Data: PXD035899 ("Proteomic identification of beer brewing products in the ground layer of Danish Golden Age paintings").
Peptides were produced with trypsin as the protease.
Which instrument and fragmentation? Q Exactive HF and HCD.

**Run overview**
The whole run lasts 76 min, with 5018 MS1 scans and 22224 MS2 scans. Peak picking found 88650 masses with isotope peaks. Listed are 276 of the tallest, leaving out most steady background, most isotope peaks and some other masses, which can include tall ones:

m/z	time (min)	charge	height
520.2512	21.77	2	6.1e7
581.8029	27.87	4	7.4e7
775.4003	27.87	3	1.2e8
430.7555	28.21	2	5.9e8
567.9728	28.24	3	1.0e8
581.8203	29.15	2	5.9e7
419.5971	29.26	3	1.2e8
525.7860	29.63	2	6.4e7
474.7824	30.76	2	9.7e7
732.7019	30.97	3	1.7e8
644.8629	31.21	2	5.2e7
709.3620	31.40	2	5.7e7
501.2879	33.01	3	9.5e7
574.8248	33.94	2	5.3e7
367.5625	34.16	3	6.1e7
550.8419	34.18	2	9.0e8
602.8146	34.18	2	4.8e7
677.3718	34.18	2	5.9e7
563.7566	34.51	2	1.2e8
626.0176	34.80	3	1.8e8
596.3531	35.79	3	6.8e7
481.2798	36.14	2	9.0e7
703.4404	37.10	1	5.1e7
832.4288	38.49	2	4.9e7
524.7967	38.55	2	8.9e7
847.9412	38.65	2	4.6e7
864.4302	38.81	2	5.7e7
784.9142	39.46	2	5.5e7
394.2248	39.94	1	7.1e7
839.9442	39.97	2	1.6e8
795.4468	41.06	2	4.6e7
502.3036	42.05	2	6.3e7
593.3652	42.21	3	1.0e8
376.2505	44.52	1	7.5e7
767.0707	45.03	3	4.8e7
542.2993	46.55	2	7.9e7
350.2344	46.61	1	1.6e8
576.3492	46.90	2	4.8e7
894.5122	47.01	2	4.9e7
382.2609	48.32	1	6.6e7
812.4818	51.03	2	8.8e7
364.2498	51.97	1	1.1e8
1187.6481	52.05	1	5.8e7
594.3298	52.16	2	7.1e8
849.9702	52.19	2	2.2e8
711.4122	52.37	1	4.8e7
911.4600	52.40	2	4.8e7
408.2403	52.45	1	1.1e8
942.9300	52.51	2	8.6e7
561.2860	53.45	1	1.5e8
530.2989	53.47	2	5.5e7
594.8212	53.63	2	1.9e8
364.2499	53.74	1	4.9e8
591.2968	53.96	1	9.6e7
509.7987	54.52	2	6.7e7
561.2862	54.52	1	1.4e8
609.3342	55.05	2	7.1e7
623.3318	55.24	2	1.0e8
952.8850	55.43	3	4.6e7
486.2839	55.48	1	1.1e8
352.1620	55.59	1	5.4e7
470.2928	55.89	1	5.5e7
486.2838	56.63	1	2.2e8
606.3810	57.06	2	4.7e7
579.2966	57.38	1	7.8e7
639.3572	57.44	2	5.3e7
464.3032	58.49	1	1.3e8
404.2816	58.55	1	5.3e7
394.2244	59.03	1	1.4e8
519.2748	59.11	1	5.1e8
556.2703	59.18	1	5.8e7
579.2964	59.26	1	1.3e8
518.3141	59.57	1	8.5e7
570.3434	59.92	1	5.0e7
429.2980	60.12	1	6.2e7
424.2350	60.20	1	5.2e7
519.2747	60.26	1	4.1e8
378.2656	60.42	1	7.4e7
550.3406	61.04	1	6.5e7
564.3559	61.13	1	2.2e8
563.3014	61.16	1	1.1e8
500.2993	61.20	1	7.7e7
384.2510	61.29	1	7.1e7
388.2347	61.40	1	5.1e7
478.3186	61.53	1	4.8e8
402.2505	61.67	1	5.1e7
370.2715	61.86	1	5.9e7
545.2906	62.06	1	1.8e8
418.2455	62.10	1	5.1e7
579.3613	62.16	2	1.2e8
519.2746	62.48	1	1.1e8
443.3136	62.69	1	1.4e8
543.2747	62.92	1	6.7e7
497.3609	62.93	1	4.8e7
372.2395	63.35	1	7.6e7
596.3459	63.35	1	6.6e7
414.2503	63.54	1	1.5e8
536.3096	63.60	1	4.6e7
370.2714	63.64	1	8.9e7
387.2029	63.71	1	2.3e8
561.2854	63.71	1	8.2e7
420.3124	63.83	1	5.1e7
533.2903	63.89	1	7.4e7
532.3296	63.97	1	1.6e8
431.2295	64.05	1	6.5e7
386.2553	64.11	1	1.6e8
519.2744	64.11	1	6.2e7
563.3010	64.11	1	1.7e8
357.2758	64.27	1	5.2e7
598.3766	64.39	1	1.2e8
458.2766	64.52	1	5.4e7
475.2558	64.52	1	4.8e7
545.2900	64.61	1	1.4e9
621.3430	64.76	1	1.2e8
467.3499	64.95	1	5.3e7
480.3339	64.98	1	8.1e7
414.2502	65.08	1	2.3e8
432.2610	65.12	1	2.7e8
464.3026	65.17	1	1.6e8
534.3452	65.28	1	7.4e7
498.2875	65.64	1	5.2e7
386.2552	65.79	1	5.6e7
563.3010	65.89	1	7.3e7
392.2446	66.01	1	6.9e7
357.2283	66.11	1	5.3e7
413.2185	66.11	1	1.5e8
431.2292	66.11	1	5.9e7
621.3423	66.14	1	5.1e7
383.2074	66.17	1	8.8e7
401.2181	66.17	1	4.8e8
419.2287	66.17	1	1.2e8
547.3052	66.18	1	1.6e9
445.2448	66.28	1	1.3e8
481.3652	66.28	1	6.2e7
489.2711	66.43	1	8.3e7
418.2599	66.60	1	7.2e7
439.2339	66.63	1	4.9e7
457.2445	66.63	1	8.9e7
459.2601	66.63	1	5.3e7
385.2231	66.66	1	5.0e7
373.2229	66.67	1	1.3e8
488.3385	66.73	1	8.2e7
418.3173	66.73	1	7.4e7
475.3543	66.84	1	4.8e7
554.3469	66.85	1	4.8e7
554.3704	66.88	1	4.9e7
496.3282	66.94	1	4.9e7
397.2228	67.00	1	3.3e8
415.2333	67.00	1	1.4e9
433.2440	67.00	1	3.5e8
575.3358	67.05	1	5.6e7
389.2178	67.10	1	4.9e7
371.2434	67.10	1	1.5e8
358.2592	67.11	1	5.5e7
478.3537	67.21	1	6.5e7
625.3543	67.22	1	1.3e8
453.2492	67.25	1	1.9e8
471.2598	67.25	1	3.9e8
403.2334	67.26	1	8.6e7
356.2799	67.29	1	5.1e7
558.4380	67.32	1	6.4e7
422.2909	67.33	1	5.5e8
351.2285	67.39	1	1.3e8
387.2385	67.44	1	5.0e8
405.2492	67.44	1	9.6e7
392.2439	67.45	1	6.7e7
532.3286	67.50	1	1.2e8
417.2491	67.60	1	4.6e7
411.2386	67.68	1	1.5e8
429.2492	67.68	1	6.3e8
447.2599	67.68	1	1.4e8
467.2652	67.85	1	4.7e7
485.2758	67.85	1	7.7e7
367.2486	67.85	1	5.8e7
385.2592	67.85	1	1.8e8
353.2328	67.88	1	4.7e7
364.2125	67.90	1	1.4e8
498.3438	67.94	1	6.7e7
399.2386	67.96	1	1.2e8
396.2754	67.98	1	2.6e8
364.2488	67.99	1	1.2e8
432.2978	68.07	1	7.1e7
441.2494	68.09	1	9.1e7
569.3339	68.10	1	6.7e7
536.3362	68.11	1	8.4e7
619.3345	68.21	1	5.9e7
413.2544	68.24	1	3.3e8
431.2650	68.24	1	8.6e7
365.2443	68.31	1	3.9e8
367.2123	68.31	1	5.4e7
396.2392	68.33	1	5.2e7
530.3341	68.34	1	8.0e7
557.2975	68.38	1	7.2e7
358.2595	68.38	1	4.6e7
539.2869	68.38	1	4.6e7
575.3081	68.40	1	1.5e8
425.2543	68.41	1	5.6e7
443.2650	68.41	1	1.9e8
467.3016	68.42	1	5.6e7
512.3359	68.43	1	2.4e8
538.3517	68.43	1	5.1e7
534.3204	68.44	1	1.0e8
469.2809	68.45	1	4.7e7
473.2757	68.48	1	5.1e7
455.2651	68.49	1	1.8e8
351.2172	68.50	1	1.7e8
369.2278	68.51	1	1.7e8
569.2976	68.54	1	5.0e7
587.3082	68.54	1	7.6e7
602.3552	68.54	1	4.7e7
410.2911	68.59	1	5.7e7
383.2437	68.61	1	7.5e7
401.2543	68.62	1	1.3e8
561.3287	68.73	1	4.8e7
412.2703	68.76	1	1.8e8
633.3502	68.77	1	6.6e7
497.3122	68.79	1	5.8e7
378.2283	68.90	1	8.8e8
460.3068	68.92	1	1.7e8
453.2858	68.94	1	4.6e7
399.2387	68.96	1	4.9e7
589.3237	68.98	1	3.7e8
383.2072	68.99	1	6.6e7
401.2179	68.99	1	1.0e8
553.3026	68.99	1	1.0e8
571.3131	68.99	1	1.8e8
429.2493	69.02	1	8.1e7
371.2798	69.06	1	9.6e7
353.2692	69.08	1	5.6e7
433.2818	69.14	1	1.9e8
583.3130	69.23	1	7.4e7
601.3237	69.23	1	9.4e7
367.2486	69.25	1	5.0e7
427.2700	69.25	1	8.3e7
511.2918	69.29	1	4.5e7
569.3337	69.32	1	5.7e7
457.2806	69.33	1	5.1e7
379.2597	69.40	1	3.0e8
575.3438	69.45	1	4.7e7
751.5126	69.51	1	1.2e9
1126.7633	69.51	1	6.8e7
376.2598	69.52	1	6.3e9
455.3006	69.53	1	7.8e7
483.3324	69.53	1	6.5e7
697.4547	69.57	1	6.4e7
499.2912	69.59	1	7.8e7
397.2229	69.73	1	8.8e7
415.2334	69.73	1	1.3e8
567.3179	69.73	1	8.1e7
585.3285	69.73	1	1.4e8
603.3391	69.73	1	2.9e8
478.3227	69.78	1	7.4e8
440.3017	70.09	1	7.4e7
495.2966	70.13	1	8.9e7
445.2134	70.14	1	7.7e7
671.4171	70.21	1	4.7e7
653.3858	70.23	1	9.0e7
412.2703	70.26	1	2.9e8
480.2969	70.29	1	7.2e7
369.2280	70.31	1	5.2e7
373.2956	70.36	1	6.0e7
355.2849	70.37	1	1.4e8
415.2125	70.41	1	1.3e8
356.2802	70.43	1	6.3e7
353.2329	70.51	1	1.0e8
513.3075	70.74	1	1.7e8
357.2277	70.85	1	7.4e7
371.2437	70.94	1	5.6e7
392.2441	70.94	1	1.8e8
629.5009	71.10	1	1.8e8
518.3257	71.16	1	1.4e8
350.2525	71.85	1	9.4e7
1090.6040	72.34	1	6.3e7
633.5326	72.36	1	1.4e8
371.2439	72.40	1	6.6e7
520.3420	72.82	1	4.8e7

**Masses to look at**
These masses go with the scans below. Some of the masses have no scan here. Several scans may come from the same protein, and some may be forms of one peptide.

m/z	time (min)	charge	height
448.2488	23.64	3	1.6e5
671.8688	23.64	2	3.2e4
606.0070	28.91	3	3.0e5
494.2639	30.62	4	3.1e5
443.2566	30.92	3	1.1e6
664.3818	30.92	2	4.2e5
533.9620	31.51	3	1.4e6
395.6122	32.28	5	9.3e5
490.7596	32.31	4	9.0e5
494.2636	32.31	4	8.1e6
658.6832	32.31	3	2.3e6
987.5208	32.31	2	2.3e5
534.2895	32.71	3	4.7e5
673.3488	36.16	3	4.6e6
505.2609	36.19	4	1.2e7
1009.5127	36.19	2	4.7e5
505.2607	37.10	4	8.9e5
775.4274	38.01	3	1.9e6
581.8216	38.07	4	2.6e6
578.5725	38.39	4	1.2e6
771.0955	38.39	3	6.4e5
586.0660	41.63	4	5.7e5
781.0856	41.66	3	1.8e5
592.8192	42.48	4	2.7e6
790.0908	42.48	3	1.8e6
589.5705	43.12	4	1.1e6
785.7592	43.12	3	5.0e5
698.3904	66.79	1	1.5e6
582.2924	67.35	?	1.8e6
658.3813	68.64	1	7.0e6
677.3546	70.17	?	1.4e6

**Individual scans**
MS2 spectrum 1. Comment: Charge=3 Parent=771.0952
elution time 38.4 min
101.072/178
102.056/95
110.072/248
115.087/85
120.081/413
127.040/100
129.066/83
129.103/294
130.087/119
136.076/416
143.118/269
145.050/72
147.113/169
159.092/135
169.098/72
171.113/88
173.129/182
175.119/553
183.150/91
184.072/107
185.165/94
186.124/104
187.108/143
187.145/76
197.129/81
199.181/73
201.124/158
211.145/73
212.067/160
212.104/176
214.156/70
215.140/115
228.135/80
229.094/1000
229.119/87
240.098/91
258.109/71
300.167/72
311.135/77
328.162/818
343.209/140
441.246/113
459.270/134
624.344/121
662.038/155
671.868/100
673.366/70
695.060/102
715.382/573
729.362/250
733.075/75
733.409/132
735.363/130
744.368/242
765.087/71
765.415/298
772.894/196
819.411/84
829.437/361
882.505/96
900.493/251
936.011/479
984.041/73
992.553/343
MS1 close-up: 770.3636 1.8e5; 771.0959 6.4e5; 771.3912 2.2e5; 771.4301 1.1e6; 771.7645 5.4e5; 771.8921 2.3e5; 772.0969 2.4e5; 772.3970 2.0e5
What each peak is: y1 175.119, y3 343.209, y8++ 459.270, y12++ 671.868, y13++ 715.382, y14++ 772.894, y15++ 829.437, y16++ 900.493, y17++ 936.011, y18++ 992.553, y18+++ 662.038, y19+++ 695.060, y20+++ 733.075, b2 229.094, b3 328.162, b4 441.246, b8 882.505, y18-NH3++ 984.041, b2-NH3 212.067, b3-NH3 311.135, b12-H2O++ 624.344, a3 300.167, prec-H2O+++ 765.087, prec-NH3+++ 765.415, PA internal 169.098, LT-CO internal 187.145, LT-H2O internal 197.129, LD-CO internal 201.124, AK(me) internal 214.156, LT internal 215.140, LD internal 229.119, QE-H2O internal 240.098, QE internal 258.109, imm(Q) 101.072, imm(E) 102.056, imm(F) 120.081, y20+++ isotope 733.409
Proposed peptides:
  NNVIAK(me)LDSPAQELTFGRPAR | good, 90%

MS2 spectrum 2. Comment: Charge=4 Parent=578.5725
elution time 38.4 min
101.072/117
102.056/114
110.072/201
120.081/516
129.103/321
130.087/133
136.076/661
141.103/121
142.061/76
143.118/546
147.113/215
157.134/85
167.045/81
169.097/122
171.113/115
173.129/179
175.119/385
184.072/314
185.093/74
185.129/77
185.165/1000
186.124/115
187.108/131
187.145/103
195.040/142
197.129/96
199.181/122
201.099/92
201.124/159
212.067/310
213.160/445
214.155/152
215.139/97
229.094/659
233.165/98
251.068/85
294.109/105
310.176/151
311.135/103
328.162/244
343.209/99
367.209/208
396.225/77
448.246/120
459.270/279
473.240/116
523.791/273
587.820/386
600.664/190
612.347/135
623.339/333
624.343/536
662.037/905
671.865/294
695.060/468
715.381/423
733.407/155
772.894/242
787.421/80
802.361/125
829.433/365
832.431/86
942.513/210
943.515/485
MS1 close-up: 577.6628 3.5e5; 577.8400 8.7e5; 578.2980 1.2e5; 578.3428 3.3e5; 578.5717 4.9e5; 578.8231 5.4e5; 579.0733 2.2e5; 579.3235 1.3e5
Same neutral mass as scan 1, at another charge and at about the same time. Recurring here: scan 1's y3, y8++, y12++, y13++, y14++, y15++, y18+++ and y19+++.
What each peak is: y1 175.119, y3 343.209, y8++ 459.270, y9++ 523.791, y10++ 587.820, y11++ 623.339, y12++ 671.865, y12+++ 448.246, y13++ 715.381, y14++ 772.894, y15++ 829.433, y16+++ 600.664, y17+++ 624.343, y18+++ 662.037, y19+++ 695.060, b2 229.094, b3 328.162, y7-NH3 787.421, b2-NH3 212.067, b3-NH3 311.135, a2 201.099, PA-CO internal 141.103, IA-CO internal 157.134, PA internal 169.097, SP internal 185.093, IA internal 185.129, VI-CO internal 185.165, LT-CO internal 187.145, LT-H2O internal 197.129, VI internal 213.160, AK(me) internal 214.155, LT internal 215.139, imm(Q) 101.072, imm(E) 102.056, imm(F) 120.081
Proposed peptides:
  NNVIAK(me)LDSPAQELTFGRPAR | good, 85%

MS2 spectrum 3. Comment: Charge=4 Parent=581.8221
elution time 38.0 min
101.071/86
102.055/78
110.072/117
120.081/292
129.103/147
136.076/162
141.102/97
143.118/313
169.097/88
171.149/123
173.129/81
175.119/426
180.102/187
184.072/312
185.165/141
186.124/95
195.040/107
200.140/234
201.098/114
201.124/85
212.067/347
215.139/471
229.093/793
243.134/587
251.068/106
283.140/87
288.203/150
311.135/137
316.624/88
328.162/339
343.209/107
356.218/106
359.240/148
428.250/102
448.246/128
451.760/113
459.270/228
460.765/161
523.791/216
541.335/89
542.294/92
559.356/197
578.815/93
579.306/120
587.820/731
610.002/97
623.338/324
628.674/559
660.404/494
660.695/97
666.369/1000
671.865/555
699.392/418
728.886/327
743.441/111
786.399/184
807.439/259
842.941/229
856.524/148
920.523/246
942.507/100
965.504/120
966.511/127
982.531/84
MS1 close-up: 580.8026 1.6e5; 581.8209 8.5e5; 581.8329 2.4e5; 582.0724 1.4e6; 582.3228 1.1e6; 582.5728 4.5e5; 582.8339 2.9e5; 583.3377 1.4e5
What each peak is: y1 175.119, y3 343.209, y8++ 459.270, y9++ 523.791, y10++ 587.820, y11++ 623.338, y12++ 671.865, y12+++ 448.246, y13++ 728.886, y14++ 786.399, y15++ 842.941, y17++ 942.507, y17+++ 628.674, y18+++ 666.369, y19+++ 699.392, b2 229.093, b3 328.162, b9 982.531, y10-H2O++ 578.815, y10-NH3++ 579.306, b2-NH3 212.067, b3-NH3 311.135, b9-NH3 965.504, a2 201.098, PA-CO internal 141.102, PA internal 169.097, GK(me) internal 200.140, LT internal 215.139, EL internal 243.134, NPA internal 283.140, GK(me)LD internal 428.250, imm(Q) 101.071, imm(E) 102.055, imm(F) 120.081, b9-NH3 isotope 966.511
Proposed peptides:
  NNVIGK(me)LDNPAQELTFGRPAR | good, 85%

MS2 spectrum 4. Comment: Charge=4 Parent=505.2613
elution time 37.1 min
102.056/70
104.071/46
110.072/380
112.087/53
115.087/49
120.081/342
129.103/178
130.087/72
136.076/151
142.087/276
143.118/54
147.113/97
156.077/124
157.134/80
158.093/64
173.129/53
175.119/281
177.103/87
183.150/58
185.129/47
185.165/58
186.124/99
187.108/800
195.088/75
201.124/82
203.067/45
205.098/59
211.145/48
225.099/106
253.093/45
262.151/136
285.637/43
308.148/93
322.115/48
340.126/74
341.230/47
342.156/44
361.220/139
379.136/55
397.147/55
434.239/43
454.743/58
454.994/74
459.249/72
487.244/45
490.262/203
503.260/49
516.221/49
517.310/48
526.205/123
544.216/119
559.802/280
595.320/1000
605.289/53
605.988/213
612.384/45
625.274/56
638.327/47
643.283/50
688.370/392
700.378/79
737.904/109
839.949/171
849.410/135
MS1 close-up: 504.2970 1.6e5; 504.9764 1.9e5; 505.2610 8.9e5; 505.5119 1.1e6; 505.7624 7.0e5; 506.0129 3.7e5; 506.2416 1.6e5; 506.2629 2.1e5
What each peak is: y1 175.119, y2 262.151, y3 361.220, y4 490.262, y5 605.289, y7 849.410, y8++ 503.260, y9++ 559.802, y10++ 595.320, y11++ 688.370, y11+++ 459.249, y12++ 737.904, y14++ 839.949, y15+++ 605.988, y15++++ 454.743, b2 203.067, b3 340.126, b4 397.147, b5 544.216, b6 643.283, y1-NH3 158.093, b3-H2O 322.115, b4-H2O 379.136, b5-H2O 526.205, b6-H2O 625.274, a5 516.221, AL-CO internal 157.134, GF-CO internal 177.103, AL internal 185.129, VS internal 187.108, HG internal 195.088, GF internal 205.098, DH-CO internal 225.099, DH internal 253.093, ALR internal 341.230, HGF internal 342.156, imm(E) 102.056, imm(H) 110.072, imm(R-NH3) 112.087, imm(F) 120.081, y15++++ isotope 454.994
Proposed peptides:
  SDHGFVK(cm)ALRPFDEVSR | fair, 75%

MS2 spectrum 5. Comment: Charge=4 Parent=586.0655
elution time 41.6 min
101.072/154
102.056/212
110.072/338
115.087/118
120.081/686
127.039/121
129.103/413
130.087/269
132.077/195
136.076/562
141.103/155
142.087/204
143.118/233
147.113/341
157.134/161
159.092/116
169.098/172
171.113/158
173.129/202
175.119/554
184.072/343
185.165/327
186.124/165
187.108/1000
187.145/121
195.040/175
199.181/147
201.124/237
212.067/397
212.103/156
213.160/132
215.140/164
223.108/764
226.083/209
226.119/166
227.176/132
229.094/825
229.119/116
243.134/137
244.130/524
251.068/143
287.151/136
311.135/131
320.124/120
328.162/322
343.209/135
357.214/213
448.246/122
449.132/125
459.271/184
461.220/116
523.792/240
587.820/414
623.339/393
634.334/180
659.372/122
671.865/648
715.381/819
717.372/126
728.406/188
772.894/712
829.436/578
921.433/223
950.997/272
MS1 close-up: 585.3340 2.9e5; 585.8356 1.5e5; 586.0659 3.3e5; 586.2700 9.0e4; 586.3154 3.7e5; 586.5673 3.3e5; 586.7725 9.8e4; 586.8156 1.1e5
What each peak is: y1 175.119, y3 343.209, y8++ 459.271, y9++ 523.792, y10++ 587.820, y11++ 623.339, y12++ 671.865, y12+++ 448.246, y13++ 715.381, y14++ 772.894, y15++ 829.436, y17++ 950.997, y17+++ 634.334, b2 229.094, b3 328.162, b2-NH3 212.067, b3-NH3 311.135, PA-CO internal 141.103, IG-CO internal 143.118, PA internal 169.098, IG internal 171.113, VI-CO internal 185.165, LT-CO internal 187.145, LD-CO internal 201.124, VI internal 213.160, LT internal 215.140, LD internal 229.119, EL internal 243.134, GK(cm) internal 244.130, IGK(cm) internal 357.214, imm(Q) 101.072, imm(E) 102.056, imm(F) 120.081
Proposed peptides:
  NNVIGK(cm)LDSPAQELTFGRPAR | fair, 75%

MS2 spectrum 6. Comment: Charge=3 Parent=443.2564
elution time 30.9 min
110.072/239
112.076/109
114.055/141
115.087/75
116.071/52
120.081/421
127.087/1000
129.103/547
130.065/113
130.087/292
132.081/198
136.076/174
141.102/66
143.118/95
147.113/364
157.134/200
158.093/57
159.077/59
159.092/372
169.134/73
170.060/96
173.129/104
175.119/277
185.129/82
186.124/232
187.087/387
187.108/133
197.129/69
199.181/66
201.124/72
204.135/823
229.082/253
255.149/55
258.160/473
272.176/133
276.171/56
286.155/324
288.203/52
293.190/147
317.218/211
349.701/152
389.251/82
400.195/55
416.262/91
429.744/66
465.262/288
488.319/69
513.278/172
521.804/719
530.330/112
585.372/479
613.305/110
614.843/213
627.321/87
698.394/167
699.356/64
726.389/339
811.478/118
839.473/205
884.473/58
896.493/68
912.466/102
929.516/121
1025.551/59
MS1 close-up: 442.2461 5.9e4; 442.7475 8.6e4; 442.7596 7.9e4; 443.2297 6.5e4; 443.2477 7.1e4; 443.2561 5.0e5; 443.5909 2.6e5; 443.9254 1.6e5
What each peak is: y1 147.113, y2 204.135, y3 317.218, y5 530.330, y8++ 429.744, y9 929.516, y9++ 465.262, y10++ 521.804, y11++ 614.843, b2 286.155, b8 912.466, y1-H2O 129.103, y1-NH3 130.087, y2-H2O 186.124, y2-NH3 187.108, a2 258.160, a8 884.473, AGRN(deam) internal 400.195, imm(W) 159.092
Proposed peptides:
  VWLAGRN(deam)NVIGK | good, 90%
  VWLAGRNN(deam)VIGK | speculative, 10%
Too few site-determining ions to place the modification firmly.

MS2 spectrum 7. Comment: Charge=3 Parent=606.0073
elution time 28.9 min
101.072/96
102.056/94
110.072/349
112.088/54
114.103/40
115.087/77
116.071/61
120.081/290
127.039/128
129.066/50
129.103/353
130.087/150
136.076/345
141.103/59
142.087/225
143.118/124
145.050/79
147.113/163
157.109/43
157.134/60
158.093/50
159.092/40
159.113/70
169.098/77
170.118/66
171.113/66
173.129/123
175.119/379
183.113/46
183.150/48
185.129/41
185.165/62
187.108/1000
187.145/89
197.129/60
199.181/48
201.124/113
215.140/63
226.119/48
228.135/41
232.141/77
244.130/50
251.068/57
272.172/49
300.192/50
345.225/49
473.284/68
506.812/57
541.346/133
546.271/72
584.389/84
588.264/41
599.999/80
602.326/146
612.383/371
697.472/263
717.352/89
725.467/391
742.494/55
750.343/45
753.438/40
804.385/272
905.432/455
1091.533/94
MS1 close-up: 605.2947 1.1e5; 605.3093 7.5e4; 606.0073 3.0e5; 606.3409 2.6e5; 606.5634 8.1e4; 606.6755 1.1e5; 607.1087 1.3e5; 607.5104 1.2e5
What each peak is: y1 175.119, y2 232.141, y3 345.225, y4 473.284, y5 602.326, y6 717.352, y7 804.385, y8 905.432, y9 1091.533, y9++ 546.271, b5 541.346, b6 612.383, b7 725.467, b9++ 506.812, y1-H2O 157.109, y1-NH3 158.093, a6 584.389, a7 697.472, prec-H2O+++ 599.999, TAA-H2O internal 226.119, TAA internal 244.130, imm(Q) 101.072, imm(E) 102.056, imm(R-NH3) 112.088
Proposed peptides:
  RVLTAALK(cm)TSDEQLGR | fair, 75%

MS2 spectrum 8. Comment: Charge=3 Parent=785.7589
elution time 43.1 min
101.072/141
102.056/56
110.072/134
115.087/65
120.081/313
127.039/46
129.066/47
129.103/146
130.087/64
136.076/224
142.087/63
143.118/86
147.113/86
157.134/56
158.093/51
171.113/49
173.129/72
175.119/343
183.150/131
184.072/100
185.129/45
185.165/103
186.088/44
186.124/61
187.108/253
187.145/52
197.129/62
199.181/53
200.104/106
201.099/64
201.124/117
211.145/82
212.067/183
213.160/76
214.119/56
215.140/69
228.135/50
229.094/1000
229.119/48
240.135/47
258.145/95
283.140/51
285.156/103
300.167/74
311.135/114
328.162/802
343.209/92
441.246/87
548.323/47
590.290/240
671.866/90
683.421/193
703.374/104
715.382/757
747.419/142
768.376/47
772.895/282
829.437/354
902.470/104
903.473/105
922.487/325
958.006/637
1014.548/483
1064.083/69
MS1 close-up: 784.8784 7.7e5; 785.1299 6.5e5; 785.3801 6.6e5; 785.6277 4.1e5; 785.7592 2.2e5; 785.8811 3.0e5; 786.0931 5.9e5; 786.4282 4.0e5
Relative to scan 1, this peptide measures about 43.99 Da heavier. The peaks in common include that scan's b3, b4, y1, y3, y12++, y13++, y14++ and y15++. Moved by the same mass, divided by the ion's charge: that scan's y16++ to 922.487, y17++ to 958.006, y18++ to 1014.548.
What each peak is: y1 175.119, y3 343.209, y12++ 671.866, y13++ 715.382, y14++ 772.895, y15++ 829.437, y16++ 922.487, y17++ 958.006, y18++ 1014.548, y19++ 1064.083, b2 229.094, b3 328.162, b4 441.246, y1-NH3 158.093, b2-NH3 212.067, b3-NH3 311.135, a2 201.099, a3 300.167, IA-CO internal 157.134, IA internal 185.129, VI-CO internal 185.165, NV-CO internal 186.124, LT-CO internal 187.145, LT-H2O internal 197.129, AQ internal 200.104, LD-CO internal 201.124, VI internal 213.160, NV internal 214.119, LT internal 215.140, LD internal 229.119, AK(cm) internal 258.145, imm(Q) 101.072, imm(E) 102.056, imm(F) 120.081
Proposed peptides:
  NNVIAK(cm)LDSPAQELTFGRPAR | fair, 75%

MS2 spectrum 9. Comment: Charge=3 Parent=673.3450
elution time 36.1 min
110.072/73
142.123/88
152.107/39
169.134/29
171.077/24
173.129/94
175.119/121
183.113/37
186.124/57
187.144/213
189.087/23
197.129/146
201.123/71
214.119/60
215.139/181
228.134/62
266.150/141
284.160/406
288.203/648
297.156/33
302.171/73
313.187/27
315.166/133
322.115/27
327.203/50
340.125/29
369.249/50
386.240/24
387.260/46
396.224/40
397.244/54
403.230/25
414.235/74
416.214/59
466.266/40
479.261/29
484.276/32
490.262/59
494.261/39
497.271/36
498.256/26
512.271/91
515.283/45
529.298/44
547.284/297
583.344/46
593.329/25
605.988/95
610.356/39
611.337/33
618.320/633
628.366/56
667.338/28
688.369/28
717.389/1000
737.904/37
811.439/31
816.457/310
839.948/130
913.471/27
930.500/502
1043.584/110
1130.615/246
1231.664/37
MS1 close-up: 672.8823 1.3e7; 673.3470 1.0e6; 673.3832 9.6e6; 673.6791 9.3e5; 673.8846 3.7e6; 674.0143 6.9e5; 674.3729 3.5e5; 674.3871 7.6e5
What each peak is: y1 175.119, y4 490.262, y11++ 688.369, y12++ 737.904, y13++ 811.439, y14++ 839.948, y15+++ 605.988, b3 340.125, b3-H2O 322.115, b9-H2O++ 498.256, prec-H2O+++ 667.338, imm(H) 110.072
Proposed peptides:
  SDHGFVK(cm)ALRPFDEVSR | speculative, 35%

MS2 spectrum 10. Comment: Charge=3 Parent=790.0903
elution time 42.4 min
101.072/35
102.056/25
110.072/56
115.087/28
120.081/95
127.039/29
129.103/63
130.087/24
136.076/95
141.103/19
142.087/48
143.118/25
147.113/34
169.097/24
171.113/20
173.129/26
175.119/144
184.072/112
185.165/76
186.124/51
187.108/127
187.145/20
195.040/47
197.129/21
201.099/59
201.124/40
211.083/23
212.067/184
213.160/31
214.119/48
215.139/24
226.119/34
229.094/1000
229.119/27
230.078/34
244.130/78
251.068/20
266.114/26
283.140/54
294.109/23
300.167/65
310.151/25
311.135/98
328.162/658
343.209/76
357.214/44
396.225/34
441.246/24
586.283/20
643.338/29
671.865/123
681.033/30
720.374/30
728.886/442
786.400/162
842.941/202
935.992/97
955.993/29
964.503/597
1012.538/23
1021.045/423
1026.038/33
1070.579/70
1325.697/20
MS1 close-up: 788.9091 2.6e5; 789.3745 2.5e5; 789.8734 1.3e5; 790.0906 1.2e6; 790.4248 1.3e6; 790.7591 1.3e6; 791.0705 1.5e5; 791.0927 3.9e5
Compared with scan 3, this peptide measures about 43.99 Da heavier. Recurring here: scan 3's b2, b3, y1, y3, y12++, y13++, y14++ and y15++. Shifted by that mass, divided by the ion's charge: scan 3's y17++ to 964.503, y18+++ to 681.033.
What each peak is: y1 175.119, y3 343.209, y12++ 671.865, y13++ 728.886, y14++ 786.400, y15++ 842.941, y16++ 935.992, y17++ 964.503, y18++ 1021.045, y18+++ 681.033, y19++ 1070.579, b2 229.094, b3 328.162, b4 441.246, y12-NH3 1325.697, y13-NH3++ 720.374, y17-NH3++ 955.993, y18-NH3++ 1012.538, b2-H2O 211.083, b2-NH3 212.067, b3-H2O 310.151, b3-NH3 311.135, a2 201.099, a3 300.167, PA-CO internal 141.103, IG-CO internal 143.118, PA internal 169.097, IG internal 171.113, VI-CO internal 185.165, NV-CO internal 186.124, LT-CO internal 187.145, LT-H2O internal 197.129, LD-CO internal 201.124, VI internal 213.160, NV internal 214.119, LT internal 215.139, LD internal 229.119, DN internal 230.078, GK(cm) internal 244.130, NPA internal 283.140, IGK(cm) internal 357.214, imm(Q) 101.072, imm(E) 102.056, imm(F) 120.081
Proposed peptides:
  NNVIGK(cm)LDNPAQELTFGRPAR | fair, 75%

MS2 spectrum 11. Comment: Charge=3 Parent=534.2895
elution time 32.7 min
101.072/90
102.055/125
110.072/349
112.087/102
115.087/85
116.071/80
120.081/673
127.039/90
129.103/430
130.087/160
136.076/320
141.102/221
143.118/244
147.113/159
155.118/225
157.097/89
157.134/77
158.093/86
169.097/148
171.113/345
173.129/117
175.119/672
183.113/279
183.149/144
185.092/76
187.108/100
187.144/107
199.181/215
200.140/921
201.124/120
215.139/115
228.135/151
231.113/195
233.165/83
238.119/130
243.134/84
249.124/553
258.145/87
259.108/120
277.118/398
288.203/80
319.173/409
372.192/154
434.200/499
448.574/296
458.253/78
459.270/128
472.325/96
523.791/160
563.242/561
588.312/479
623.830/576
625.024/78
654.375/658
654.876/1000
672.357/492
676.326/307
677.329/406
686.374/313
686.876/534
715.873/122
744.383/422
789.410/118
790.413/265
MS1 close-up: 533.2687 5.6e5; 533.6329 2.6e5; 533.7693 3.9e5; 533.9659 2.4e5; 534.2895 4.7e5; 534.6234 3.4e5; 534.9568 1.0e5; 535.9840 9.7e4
What each peak is: y1 175.119, y8++ 459.270, y9++ 523.791, y10++ 588.312, y11++ 623.830, y12++ 672.357, y12+++ 448.574, y13++ 715.873, y14++ 744.383, b2 171.113, b3 258.145, y1-NH3 158.093, y6-NH3 686.374, a2 143.118, FGRP internal 458.253, imm(E) 102.055, imm(R-NH3) 112.087, imm(F) 120.081
Proposed peptides:
  LGSPAQ(deam)ELTFGRPAR | firm, 99%

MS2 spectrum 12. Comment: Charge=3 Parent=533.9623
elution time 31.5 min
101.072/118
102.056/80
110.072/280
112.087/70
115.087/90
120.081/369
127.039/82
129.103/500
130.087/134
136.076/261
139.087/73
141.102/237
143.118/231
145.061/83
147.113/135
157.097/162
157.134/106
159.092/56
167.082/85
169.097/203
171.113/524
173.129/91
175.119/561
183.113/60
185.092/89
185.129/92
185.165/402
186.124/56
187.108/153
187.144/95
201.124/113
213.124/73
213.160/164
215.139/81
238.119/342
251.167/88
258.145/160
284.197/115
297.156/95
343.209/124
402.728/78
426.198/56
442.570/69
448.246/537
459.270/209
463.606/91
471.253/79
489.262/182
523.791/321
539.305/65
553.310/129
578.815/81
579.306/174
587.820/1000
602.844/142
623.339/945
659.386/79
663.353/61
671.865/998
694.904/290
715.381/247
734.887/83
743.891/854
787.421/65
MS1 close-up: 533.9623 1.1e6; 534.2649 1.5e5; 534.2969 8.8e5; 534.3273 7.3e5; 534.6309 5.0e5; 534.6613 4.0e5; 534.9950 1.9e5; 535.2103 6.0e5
Relative to scan 11, this peptide measures about 0.98 Da lighter. The peaks in common include scan 11's b2, b3, y1, y8++ and y9++. Shifted by that mass, divided by the ion's charge: scan 11's y10++ to 587.820, y11++ to 623.339, y12++ to 671.865, y12+++ to 448.246, y13++ to 715.381.
What each peak is: y1 175.119, y3 343.209, y7++ 402.728, y8++ 459.270, y9++ 523.791, y10++ 587.820, y11++ 623.339, y12++ 671.865, y12+++ 448.246, y13++ 715.381, y14++ 743.891, b2 171.113, b3 258.145, y5-NH3 539.305, y7-NH3 787.421, y10-H2O++ 578.815, y10-NH3++ 579.306, y12-NH3++ 663.353, y14-H2O++ 734.887, a2 143.118, PA-CO internal 141.102, GS internal 145.061, SP-CO internal 157.097, SP-H2O internal 167.082, PA internal 169.097, SP internal 185.092, LT-CO internal 187.144, LT internal 215.139, PAQ internal 297.156, PAQE internal 426.198, imm(Q) 101.072, imm(E) 102.056, imm(R-NH3) 112.087, imm(F) 120.081
Proposed peptides:
  LGSPAQELTFGRPAR | firm, 99%

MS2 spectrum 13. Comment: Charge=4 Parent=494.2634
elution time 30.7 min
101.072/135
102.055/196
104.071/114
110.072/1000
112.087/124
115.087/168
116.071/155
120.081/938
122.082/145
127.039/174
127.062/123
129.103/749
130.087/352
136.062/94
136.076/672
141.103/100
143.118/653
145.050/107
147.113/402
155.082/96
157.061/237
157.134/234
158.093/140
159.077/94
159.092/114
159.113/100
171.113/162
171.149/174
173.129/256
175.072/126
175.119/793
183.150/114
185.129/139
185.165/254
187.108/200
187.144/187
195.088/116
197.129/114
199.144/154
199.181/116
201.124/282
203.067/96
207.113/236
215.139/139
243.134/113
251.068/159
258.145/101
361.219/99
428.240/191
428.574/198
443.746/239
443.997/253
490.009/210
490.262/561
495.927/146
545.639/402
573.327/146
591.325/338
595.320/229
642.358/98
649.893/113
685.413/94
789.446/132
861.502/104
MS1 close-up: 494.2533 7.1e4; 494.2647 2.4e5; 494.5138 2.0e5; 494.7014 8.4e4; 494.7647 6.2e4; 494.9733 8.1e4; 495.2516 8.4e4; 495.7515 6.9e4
What each peak is: y1 175.119, y3 361.219, y4 490.262, y10++ 595.320, y13++ 789.446, y14+++ 545.639, y15+++ 591.325, y15++++ 443.746, b2 203.067, y1-NH3 158.093, a2 175.072, prec-NH3++++ 490.009, imm(E) 102.055, imm(H) 110.072, imm(R-NH3) 112.087, imm(F) 120.081, y15++++ isotope 443.997
Proposed peptides:
  SDHGFVK(me)ALRPFDEVSR | speculative, 35%

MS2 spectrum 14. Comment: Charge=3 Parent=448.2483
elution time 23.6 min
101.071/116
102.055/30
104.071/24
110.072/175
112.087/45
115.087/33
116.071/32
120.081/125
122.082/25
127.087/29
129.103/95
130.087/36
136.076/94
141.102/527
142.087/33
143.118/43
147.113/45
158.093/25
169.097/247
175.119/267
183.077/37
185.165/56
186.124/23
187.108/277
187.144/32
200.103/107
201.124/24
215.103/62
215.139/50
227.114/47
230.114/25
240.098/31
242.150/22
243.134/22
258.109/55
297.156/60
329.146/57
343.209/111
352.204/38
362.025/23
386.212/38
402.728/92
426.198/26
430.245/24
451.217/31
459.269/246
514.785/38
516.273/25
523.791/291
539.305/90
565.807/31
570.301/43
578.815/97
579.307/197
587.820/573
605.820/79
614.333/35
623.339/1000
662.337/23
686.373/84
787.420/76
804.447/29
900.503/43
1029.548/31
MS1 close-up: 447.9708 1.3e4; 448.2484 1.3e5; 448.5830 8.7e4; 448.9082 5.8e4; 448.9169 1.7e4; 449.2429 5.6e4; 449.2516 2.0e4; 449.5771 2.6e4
Compared with scan 12, this peptide measures about 257.14 Da lighter. Recurring here: scan 12's y1, y3, y7++, y8++, y9++, y10++ and y11++.
What each peak is: y1 175.119, y3 343.209, y6++ 352.204, y7 804.447, y7++ 402.728, y8++ 459.269, y9++ 523.791, y10++ 587.820, y11++ 623.339, b2 169.097, b3 297.156, b4 426.198, y1-NH3 158.093, y5-NH3 539.305, y6-NH3 686.373, y7-NH3 787.420, y8-NH3 900.503, y9-NH3 1029.548, y9-H2O++ 514.785, y10-H2O++ 578.815, y10-NH3++ 579.307, y11-H2O++ 614.333, a2 141.102, LT-CO internal 187.144, AQ internal 200.103, LT internal 215.139, QE-CO internal 230.114, QE-H2O internal 240.098, EL internal 243.134, QE internal 258.109, AQE internal 329.146, imm(Q) 101.071, imm(E) 102.055, imm(R-NH3) 112.087, imm(F) 120.081
Proposed peptides:
  PAQELTFGRPAR | firm, 99%

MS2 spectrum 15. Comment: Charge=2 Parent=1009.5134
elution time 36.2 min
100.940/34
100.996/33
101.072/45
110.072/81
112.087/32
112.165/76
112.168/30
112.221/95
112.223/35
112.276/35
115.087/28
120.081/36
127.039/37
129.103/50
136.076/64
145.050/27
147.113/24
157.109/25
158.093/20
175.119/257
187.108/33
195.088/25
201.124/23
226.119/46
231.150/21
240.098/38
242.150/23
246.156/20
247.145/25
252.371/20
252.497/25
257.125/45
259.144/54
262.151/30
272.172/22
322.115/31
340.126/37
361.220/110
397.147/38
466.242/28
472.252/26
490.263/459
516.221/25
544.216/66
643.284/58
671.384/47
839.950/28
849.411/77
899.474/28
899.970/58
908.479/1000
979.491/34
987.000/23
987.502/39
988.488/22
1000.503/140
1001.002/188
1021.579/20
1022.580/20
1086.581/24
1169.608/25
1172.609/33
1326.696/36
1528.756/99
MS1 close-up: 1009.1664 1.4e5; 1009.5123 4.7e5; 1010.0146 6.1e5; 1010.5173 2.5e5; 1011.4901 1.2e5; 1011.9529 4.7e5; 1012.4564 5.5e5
What each peak is: y1 175.119, y2 262.151, y3 361.220, y4 490.263, y7 849.411, y14++ 839.950, y15++ 908.479, b3 340.126, b4 397.147, b5 544.216, b6 643.284, b10 1169.608, b13 1528.756, y1-H2O 157.109, y1-NH3 158.093, y4-H2O 472.252, y8-H2O 987.502, y8-NH3 988.488, y10-NH3 1172.609, y15-H2O++ 899.474, y15-NH3++ 899.970, b3-H2O 322.115, a5 516.221, prec-H2O++ 1000.503, prec-NH3++ 1001.002, VS internal 187.108, HG internal 195.088, FV internal 247.145, imm(H) 110.072, imm(R-NH3) 112.087, imm(F) 120.081
Proposed peptides:
  SDHGFVK(cm)ALRPFDEVSR | fair, 75%

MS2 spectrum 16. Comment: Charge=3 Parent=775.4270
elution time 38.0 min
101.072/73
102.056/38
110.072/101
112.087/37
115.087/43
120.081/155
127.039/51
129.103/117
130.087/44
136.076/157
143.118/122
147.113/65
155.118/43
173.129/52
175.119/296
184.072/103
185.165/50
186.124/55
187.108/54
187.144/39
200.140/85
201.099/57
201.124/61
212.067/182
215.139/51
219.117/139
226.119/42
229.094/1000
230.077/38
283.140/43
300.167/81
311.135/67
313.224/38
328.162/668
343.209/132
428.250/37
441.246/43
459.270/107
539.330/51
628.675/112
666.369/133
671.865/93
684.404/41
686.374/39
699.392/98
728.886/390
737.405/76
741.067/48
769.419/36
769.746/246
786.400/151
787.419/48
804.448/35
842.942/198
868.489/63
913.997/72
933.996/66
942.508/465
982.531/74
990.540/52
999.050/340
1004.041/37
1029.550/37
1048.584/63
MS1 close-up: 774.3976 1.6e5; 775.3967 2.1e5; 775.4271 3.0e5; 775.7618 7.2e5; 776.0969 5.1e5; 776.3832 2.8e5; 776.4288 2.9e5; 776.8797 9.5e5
Same neutral mass as scan 3, in a different charge state and at about the same time. The peaks in common include scan 3's y8++, y12++, y13++, y14++, y15++, y17++, y18+++ and y19+++.
What each peak is: y1 175.119, y3 343.209, y7 804.448, y8++ 459.270, y12++ 671.865, y13++ 728.886, y14++ 786.400, y15++ 842.942, y16++ 913.997, y17++ 942.508, y18++ 999.050, y18+++ 666.369, y19++ 1048.584, y19+++ 699.392, y20+++ 737.405, b2 229.094, b3 328.162, b4 441.246, b8 868.489, b9 982.531, y6-NH3 686.374, y7-NH3 787.419, y9-NH3 1029.550, y17-NH3++ 933.996, y18-NH3++ 990.540, b2-NH3 212.067, b3-NH3 311.135, a2 201.099, a3 300.167, prec-H2O+++ 769.419, prec-NH3+++ 769.746, LT-CO internal 187.144, GK(me) internal 200.140, LT internal 215.139, DN internal 230.077, NPA internal 283.140, IGK(me) internal 313.224, GK(me)LD internal 428.250, imm(Q) 101.072, imm(E) 102.056, imm(R-NH3) 112.087, imm(F) 120.081
Proposed peptides:
  NNVIGK(me)LDNPAQELTFGRPAR | good, 90%

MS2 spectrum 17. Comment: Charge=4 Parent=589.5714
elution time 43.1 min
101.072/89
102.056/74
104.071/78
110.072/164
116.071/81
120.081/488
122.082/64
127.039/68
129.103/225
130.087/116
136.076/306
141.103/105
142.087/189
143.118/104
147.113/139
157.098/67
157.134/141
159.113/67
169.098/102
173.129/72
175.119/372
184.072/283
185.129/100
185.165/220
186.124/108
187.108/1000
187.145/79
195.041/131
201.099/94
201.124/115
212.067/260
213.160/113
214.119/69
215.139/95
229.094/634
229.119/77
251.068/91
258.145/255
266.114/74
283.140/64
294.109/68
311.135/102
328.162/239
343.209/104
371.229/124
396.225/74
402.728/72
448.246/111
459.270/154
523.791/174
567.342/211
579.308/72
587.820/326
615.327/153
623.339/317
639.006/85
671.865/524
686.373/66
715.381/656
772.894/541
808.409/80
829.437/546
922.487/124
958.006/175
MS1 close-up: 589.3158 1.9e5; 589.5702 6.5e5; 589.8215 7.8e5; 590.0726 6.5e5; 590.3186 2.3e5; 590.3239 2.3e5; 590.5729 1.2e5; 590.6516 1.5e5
Against scan 1, the neutral mass is about 43.99 Da heavier. Recurring here: that scan's b3, y1, y3, y8++, y12++, y13++, y14++ and y15++. Moved by the same mass, divided by the ion's charge: scan 1's y16++ to 922.487, y17++ to 958.006.
What each peak is: y1 175.119, y3 343.209, y7++ 402.728, y8++ 459.270, y9++ 523.791, y10++ 587.820, y11++ 623.339, y12++ 671.865, y12+++ 448.246, y13++ 715.381, y14++ 772.894, y15++ 829.437, y16++ 922.487, y16+++ 615.327, y17++ 958.006, y17+++ 639.006, b2 229.094, b3 328.162, y6-NH3 686.373, y10-NH3++ 579.308, b2-NH3 212.067, b3-NH3 311.135, a2 201.099, PA-CO internal 141.103, IA-CO internal 157.134, PA internal 169.098, IA internal 185.129, VI-CO internal 185.165, NV-CO internal 186.124, LT-CO internal 187.145, LD-CO internal 201.124, VI internal 213.160, NV internal 214.119, LT internal 215.139, LD internal 229.119, AK(cm) internal 258.145, IAK(cm) internal 371.229, imm(Q) 101.072, imm(E) 102.056, imm(F) 120.081
Proposed peptides:
  NNVIAK(cm)LDSPAQELTFGRPAR | fair, 75%

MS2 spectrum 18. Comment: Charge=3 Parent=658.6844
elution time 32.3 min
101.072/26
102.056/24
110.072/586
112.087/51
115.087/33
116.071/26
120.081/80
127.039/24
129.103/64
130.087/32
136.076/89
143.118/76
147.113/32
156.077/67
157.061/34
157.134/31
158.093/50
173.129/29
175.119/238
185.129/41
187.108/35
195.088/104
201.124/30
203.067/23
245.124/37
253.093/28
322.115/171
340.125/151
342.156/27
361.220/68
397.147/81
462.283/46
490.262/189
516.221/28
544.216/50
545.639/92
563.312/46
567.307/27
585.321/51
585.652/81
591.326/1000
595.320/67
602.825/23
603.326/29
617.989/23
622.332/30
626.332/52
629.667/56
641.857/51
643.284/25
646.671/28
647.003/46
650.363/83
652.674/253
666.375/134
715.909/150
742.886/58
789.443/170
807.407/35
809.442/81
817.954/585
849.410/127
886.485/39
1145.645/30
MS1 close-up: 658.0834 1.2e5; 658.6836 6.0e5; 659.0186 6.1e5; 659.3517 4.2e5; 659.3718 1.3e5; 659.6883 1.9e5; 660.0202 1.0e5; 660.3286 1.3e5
What each peak is: y1 175.119, y3 361.220, y4 490.262, y7 849.410, y10++ 595.320, y11++ 666.375, y12++ 715.909, y13++ 789.443, y14++ 817.954, y14+++ 545.639, y15++ 886.485, y15+++ 591.326, y16+++ 629.667, b2 203.067, b3 340.125, b4 397.147, b5 544.216, b6 643.284, b10++ 563.312, b13++ 742.886, b14++ 807.407, y1-NH3 158.093, y2-NH3 245.124, y14-NH3++ 809.442, b3-H2O 322.115, b11-NH3++ 603.326, a5 516.221, prec-H2O+++ 652.674, AL-CO internal 157.134, AL internal 185.129, VS internal 187.108, HG internal 195.088, DH internal 253.093, HGF internal 342.156, imm(E) 102.056, imm(H) 110.072, imm(R-NH3) 112.087, imm(F) 120.081
Proposed peptides:
  SDHGFVK(me)ALRPFDEVSR | good, 90%

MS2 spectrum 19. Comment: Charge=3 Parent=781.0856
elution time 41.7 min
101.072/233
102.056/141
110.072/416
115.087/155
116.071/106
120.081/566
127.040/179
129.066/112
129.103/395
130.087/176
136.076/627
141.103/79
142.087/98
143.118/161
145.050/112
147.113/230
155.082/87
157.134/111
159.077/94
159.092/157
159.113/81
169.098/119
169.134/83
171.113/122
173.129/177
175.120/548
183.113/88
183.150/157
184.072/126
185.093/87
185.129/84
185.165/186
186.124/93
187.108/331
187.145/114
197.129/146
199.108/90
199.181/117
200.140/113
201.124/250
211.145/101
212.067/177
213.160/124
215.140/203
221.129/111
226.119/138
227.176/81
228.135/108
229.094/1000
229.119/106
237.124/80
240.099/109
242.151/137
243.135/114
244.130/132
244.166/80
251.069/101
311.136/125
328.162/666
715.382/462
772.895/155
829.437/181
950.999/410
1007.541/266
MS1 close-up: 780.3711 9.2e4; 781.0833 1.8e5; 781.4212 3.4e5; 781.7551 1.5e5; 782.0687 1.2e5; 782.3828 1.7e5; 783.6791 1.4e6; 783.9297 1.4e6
What each peak is: y1 175.120, y13++ 715.382, y14++ 772.895, y15++ 829.437, y17++ 950.999, y18++ 1007.541, b2 229.094, b3 328.162, b2-NH3 212.067, b3-NH3 311.136, imm(Q) 101.072, imm(E) 102.056, imm(F) 120.081
Proposed peptides:
  NNVIGK(cm)LDSPAQELTFGRPAR | tentative, 40%

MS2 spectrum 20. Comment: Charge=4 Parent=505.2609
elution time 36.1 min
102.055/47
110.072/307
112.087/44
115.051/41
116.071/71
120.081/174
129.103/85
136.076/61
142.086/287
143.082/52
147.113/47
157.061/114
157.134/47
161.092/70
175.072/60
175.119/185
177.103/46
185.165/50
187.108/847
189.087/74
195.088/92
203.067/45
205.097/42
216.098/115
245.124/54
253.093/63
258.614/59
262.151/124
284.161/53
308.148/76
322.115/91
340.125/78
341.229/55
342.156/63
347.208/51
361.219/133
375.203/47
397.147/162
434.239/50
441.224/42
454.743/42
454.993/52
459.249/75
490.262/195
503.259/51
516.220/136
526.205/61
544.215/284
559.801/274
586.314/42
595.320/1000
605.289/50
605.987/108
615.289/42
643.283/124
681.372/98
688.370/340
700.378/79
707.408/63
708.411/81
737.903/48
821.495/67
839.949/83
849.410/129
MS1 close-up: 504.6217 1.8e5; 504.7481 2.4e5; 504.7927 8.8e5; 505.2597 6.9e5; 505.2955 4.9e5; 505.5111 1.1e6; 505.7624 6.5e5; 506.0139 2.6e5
Relative to scan 18, the neutral mass is about 43.98 Da heavier. Recurring here: that scan's b4, b5, b6, y1, y3, y4, y7 and y10++. Moved by the same mass, divided by the ion's charge: scan 18's y11++ to 688.370, y12++ to 737.903, y14++ to 839.949, y15+++ to 605.987.
What each peak is: y1 175.119, y2 262.151, y3 361.219, y4 490.262, y5 605.289, y7 849.410, y8++ 503.259, y9++ 559.801, y10++ 595.320, y11++ 688.370, y11+++ 459.249, y12++ 737.903, y14++ 839.949, y15+++ 605.987, y15++++ 454.743, b2 203.067, b3 340.125, b4 397.147, b5 544.215, b6 643.283, y2-NH3 245.124, y10-H2O++ 586.314, b3-H2O 322.115, b5-H2O 526.205, a2 175.072, a5 516.220, a6 615.289, GF-CO internal 177.103, VS internal 187.108, HG internal 195.088, GF internal 205.097, DH internal 253.093, ALR internal 341.229, HGF internal 342.156, HGFV internal 441.224, imm(E) 102.055, imm(H) 110.072, imm(R-NH3) 112.087, imm(F) 120.081, y15++++ isotope 454.993
Proposed peptides:
  SDHGFVK(cm)ALRPFDEVSR | fair, 75%

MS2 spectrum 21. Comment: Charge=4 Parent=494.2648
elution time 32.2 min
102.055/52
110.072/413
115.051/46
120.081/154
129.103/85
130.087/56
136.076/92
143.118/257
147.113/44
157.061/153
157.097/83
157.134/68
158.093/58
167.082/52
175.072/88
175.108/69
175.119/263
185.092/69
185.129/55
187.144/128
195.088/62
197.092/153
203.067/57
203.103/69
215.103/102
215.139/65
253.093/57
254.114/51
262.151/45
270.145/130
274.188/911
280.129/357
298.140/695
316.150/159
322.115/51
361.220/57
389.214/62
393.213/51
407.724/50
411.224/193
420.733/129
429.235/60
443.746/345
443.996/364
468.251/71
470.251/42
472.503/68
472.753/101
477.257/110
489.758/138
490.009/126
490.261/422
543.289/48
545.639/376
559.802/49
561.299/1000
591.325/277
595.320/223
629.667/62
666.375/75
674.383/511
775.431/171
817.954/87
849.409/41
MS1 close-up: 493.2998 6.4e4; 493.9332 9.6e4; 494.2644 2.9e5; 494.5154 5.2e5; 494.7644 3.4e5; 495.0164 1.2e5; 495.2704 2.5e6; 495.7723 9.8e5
The same neutral mass as scan 18, at another charge and at about the same time. The peaks in common include that scan's y4, y7, y10++, y11++, y14++, y14+++, y15+++ and y16+++.
What each peak is: y1 175.119, y2 262.151, y3 361.220, y4 490.261, y7 849.409, y9++ 559.802, y10++ 595.320, y11++ 666.375, y14++ 817.954, y14+++ 545.639, y15+++ 591.325, y15++++ 443.746, y16+++ 629.667, y16++++ 472.503, b2 203.067, y1-NH3 158.093, b3-H2O 322.115, a2 175.072, prec-H2O++++ 489.758, prec-NH3++++ 490.009, EVS-H2O internal 298.140, EVS internal 316.150, imm(E) 102.055, imm(H) 110.072, imm(F) 120.081, y15++++ isotope 443.996, y16++++ isotope 472.753
Proposed peptides:
  SDHGFVK(me)ALRPFDEVSR | good, 90%

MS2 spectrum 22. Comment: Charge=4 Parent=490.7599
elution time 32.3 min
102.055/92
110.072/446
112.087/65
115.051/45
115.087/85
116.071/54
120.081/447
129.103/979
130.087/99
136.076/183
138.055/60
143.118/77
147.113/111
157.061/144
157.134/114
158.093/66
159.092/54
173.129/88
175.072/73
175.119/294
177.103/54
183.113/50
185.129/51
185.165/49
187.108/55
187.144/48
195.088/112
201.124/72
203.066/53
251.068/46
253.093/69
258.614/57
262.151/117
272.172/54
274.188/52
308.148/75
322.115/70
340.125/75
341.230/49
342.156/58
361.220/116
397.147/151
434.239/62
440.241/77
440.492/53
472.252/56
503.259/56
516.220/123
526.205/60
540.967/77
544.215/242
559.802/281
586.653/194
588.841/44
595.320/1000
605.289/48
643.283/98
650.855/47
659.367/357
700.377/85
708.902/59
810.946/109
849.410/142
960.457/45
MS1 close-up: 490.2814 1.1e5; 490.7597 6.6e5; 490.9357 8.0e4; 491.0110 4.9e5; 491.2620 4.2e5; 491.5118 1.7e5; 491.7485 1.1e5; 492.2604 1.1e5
Compared with scan 21, the neutral mass is about 14.02 Da lighter. The peaks in common include that scan's b2, y1, y2, y3, y7, y9++ and y10++. Moved by the same mass, divided by the ion's charge: that scan's y11++ to 659.367, y14++ to 810.946, y14+++ to 540.967, y15+++ to 586.653, y15++++ to 440.241.
What each peak is: y1 175.119, y2 262.151, y3 361.220, y5 605.289, y7 849.410, y8++ 503.259, y9++ 559.802, y10++ 595.320, y11++ 659.367, y12++ 708.902, y14++ 810.946, y14+++ 540.967, y15+++ 586.653, y15++++ 440.241, b2 203.066, b3 340.125, b4 397.147, b5 544.215, b6 643.283, y1-NH3 158.093, y4-H2O 472.252, y11-NH3++ 650.855, b3-H2O 322.115, b5-H2O 526.205, a2 175.072, a5 516.220, AL-CO internal 157.134, AL internal 185.129, VS internal 187.108, HG internal 195.088, DH internal 253.093, ALR internal 341.230, HGF internal 342.156, imm(E) 102.055, imm(H) 110.072, imm(R-NH3) 112.087, imm(F) 120.081, y15++++ isotope 440.492
Proposed peptides:
  SDHGFVKALRPFDEVSR | firm, 99%

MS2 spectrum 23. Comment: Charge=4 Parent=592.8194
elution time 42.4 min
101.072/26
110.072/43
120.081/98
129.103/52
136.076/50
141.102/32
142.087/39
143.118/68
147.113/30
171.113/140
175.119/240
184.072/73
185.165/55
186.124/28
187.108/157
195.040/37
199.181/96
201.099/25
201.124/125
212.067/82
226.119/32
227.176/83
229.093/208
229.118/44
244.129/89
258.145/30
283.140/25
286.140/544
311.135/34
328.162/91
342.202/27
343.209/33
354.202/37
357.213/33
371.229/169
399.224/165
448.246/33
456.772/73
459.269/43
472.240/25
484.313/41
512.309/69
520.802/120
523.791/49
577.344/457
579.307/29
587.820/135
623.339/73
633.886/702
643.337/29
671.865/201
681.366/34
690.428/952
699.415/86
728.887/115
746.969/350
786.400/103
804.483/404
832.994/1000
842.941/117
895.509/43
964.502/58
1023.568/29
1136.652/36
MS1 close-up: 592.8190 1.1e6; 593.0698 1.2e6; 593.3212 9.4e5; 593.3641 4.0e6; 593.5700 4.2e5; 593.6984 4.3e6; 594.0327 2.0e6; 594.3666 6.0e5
Compared with scan 3, this peptide measures about 43.99 Da heavier. Shared peaks include that scan's y9++, y10++, y11++, y12++, y12+++, y13++, y14++ and y15++. Shifted by that mass, divided by the ion's charge: that scan's y17++ to 964.502, y17+++ to 643.337.
What each peak is: y1 175.119, y3 343.209, y8++ 459.269, y9++ 523.791, y10++ 587.820, y11++ 623.339, y12++ 671.865, y12+++ 448.246, y13++ 728.887, y14++ 786.400, y15++ 842.941, y17++ 964.502, y17+++ 643.337, b2 229.093, b3 328.162, y10-NH3++ 579.307, b2-NH3 212.067, b3-NH3 311.135, a2 201.099, NPA internal 283.140, IGK(cm) internal 357.213, GK(cm)LD internal 472.240, imm(Q) 101.072, imm(F) 120.081
Proposed peptides:
  NNVIGK(cm)LDNPAQELTFGRPAR | fair, 75%

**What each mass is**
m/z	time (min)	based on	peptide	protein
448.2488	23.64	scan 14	PAQELTFGRPAR	a variant or close relative of Globulin-3A (I6QQ39)
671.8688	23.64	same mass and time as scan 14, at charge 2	PAQELTFGRPAR	a variant or close relative of Globulin-3A (I6QQ39)
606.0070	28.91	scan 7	RVLTAALK(cm)TSDEQLGR (uncertain)	a variant or close relative of Globulin-3A (I6QQ39), if the peptide is right
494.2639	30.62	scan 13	SDHGFVK(me)ALRPFDEVSR (only a guess)	Globulin-3A (I6QQ39), if the peptide is right
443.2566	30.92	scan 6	VWLAGRN(deam)NVIGK (site uncertain)	a variant or close relative of Globulin-3A (I6QQ39)
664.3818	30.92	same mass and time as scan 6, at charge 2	VWLAGRN(deam)NVIGK (site uncertain)	a variant or close relative of Globulin-3A (I6QQ39)
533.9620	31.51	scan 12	LGSPAQELTFGRPAR	a variant or close relative of Globulin-3A (I6QQ39)
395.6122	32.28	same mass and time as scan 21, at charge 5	SDHGFVK(me)ALRPFDEVSR	Globulin-3A (I6QQ39)
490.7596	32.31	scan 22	SDHGFVKALRPFDEVSR	Globulin-3A (I6QQ39)
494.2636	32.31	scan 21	SDHGFVK(me)ALRPFDEVSR	Globulin-3A (I6QQ39)
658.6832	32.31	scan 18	SDHGFVK(me)ALRPFDEVSR	Globulin-3A (I6QQ39)
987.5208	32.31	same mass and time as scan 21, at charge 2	SDHGFVK(me)ALRPFDEVSR	Globulin-3A (I6QQ39)
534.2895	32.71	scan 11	LGSPAQ(deam)ELTFGRPAR	a variant or close relative of Globulin-3A (I6QQ39)
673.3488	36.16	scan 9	SDHGFVK(cm)ALRPFDEVSR (only a guess)	Globulin-3A (I6QQ39), if the peptide is right
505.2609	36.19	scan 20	SDHGFVK(cm)ALRPFDEVSR (uncertain)	Globulin-3A (I6QQ39), if the peptide is right
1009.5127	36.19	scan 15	SDHGFVK(cm)ALRPFDEVSR (uncertain)	Globulin-3A (I6QQ39), if the peptide is right
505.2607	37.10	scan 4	SDHGFVK(cm)ALRPFDEVSR (uncertain)	Globulin-3A (I6QQ39), if the peptide is right
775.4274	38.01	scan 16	NNVIGK(me)LDNPAQELTFGRPAR	a variant or close relative of Globulin-3A (I6QQ39)
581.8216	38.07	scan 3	NNVIGK(me)LDNPAQELTFGRPAR	a variant or close relative of Globulin-3A (I6QQ39)
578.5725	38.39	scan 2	NNVIAK(me)LDSPAQELTFGRPAR	a variant or close relative of Globulin-3A (I6QQ39)
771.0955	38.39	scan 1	NNVIAK(me)LDSPAQELTFGRPAR	a variant or close relative of Globulin-3A (I6QQ39)
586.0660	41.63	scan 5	NNVIGK(cm)LDSPAQELTFGRPAR (uncertain)	a variant or close relative of Globulin-3A (I6QQ39), if the peptide is right
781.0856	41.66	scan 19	NNVIGK(cm)LDSPAQELTFGRPAR (only a guess)	a variant or close relative of Globulin-3A (I6QQ39), if the peptide is right
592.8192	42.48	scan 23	NNVIGK(cm)LDNPAQELTFGRPAR (uncertain)	a variant or close relative of Globulin-3A (I6QQ39), if the peptide is right
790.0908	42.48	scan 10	NNVIGK(cm)LDNPAQELTFGRPAR (uncertain)	a variant or close relative of Globulin-3A (I6QQ39), if the peptide is right
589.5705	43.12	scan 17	NNVIAK(cm)LDSPAQELTFGRPAR (uncertain)	a variant or close relative of Globulin-3A (I6QQ39), if the peptide is right
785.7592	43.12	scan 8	NNVIAK(cm)LDSPAQELTFGRPAR (uncertain)	a variant or close relative of Globulin-3A (I6QQ39), if the peptide is right
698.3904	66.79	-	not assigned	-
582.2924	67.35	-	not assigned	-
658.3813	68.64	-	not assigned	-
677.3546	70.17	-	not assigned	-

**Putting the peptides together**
- Scans 1, 2, 3, 6, 11, 12, 14, 16, 18, 21 and 22: 6 peptides of Globulin-3A (LOC101290596, I6QQ39, Triticum aestivum) or of its close relatives. Scans 4, 5, 7, 8, 9, 10, 13, 15, 17, 19, 20 and 23 may belong here too.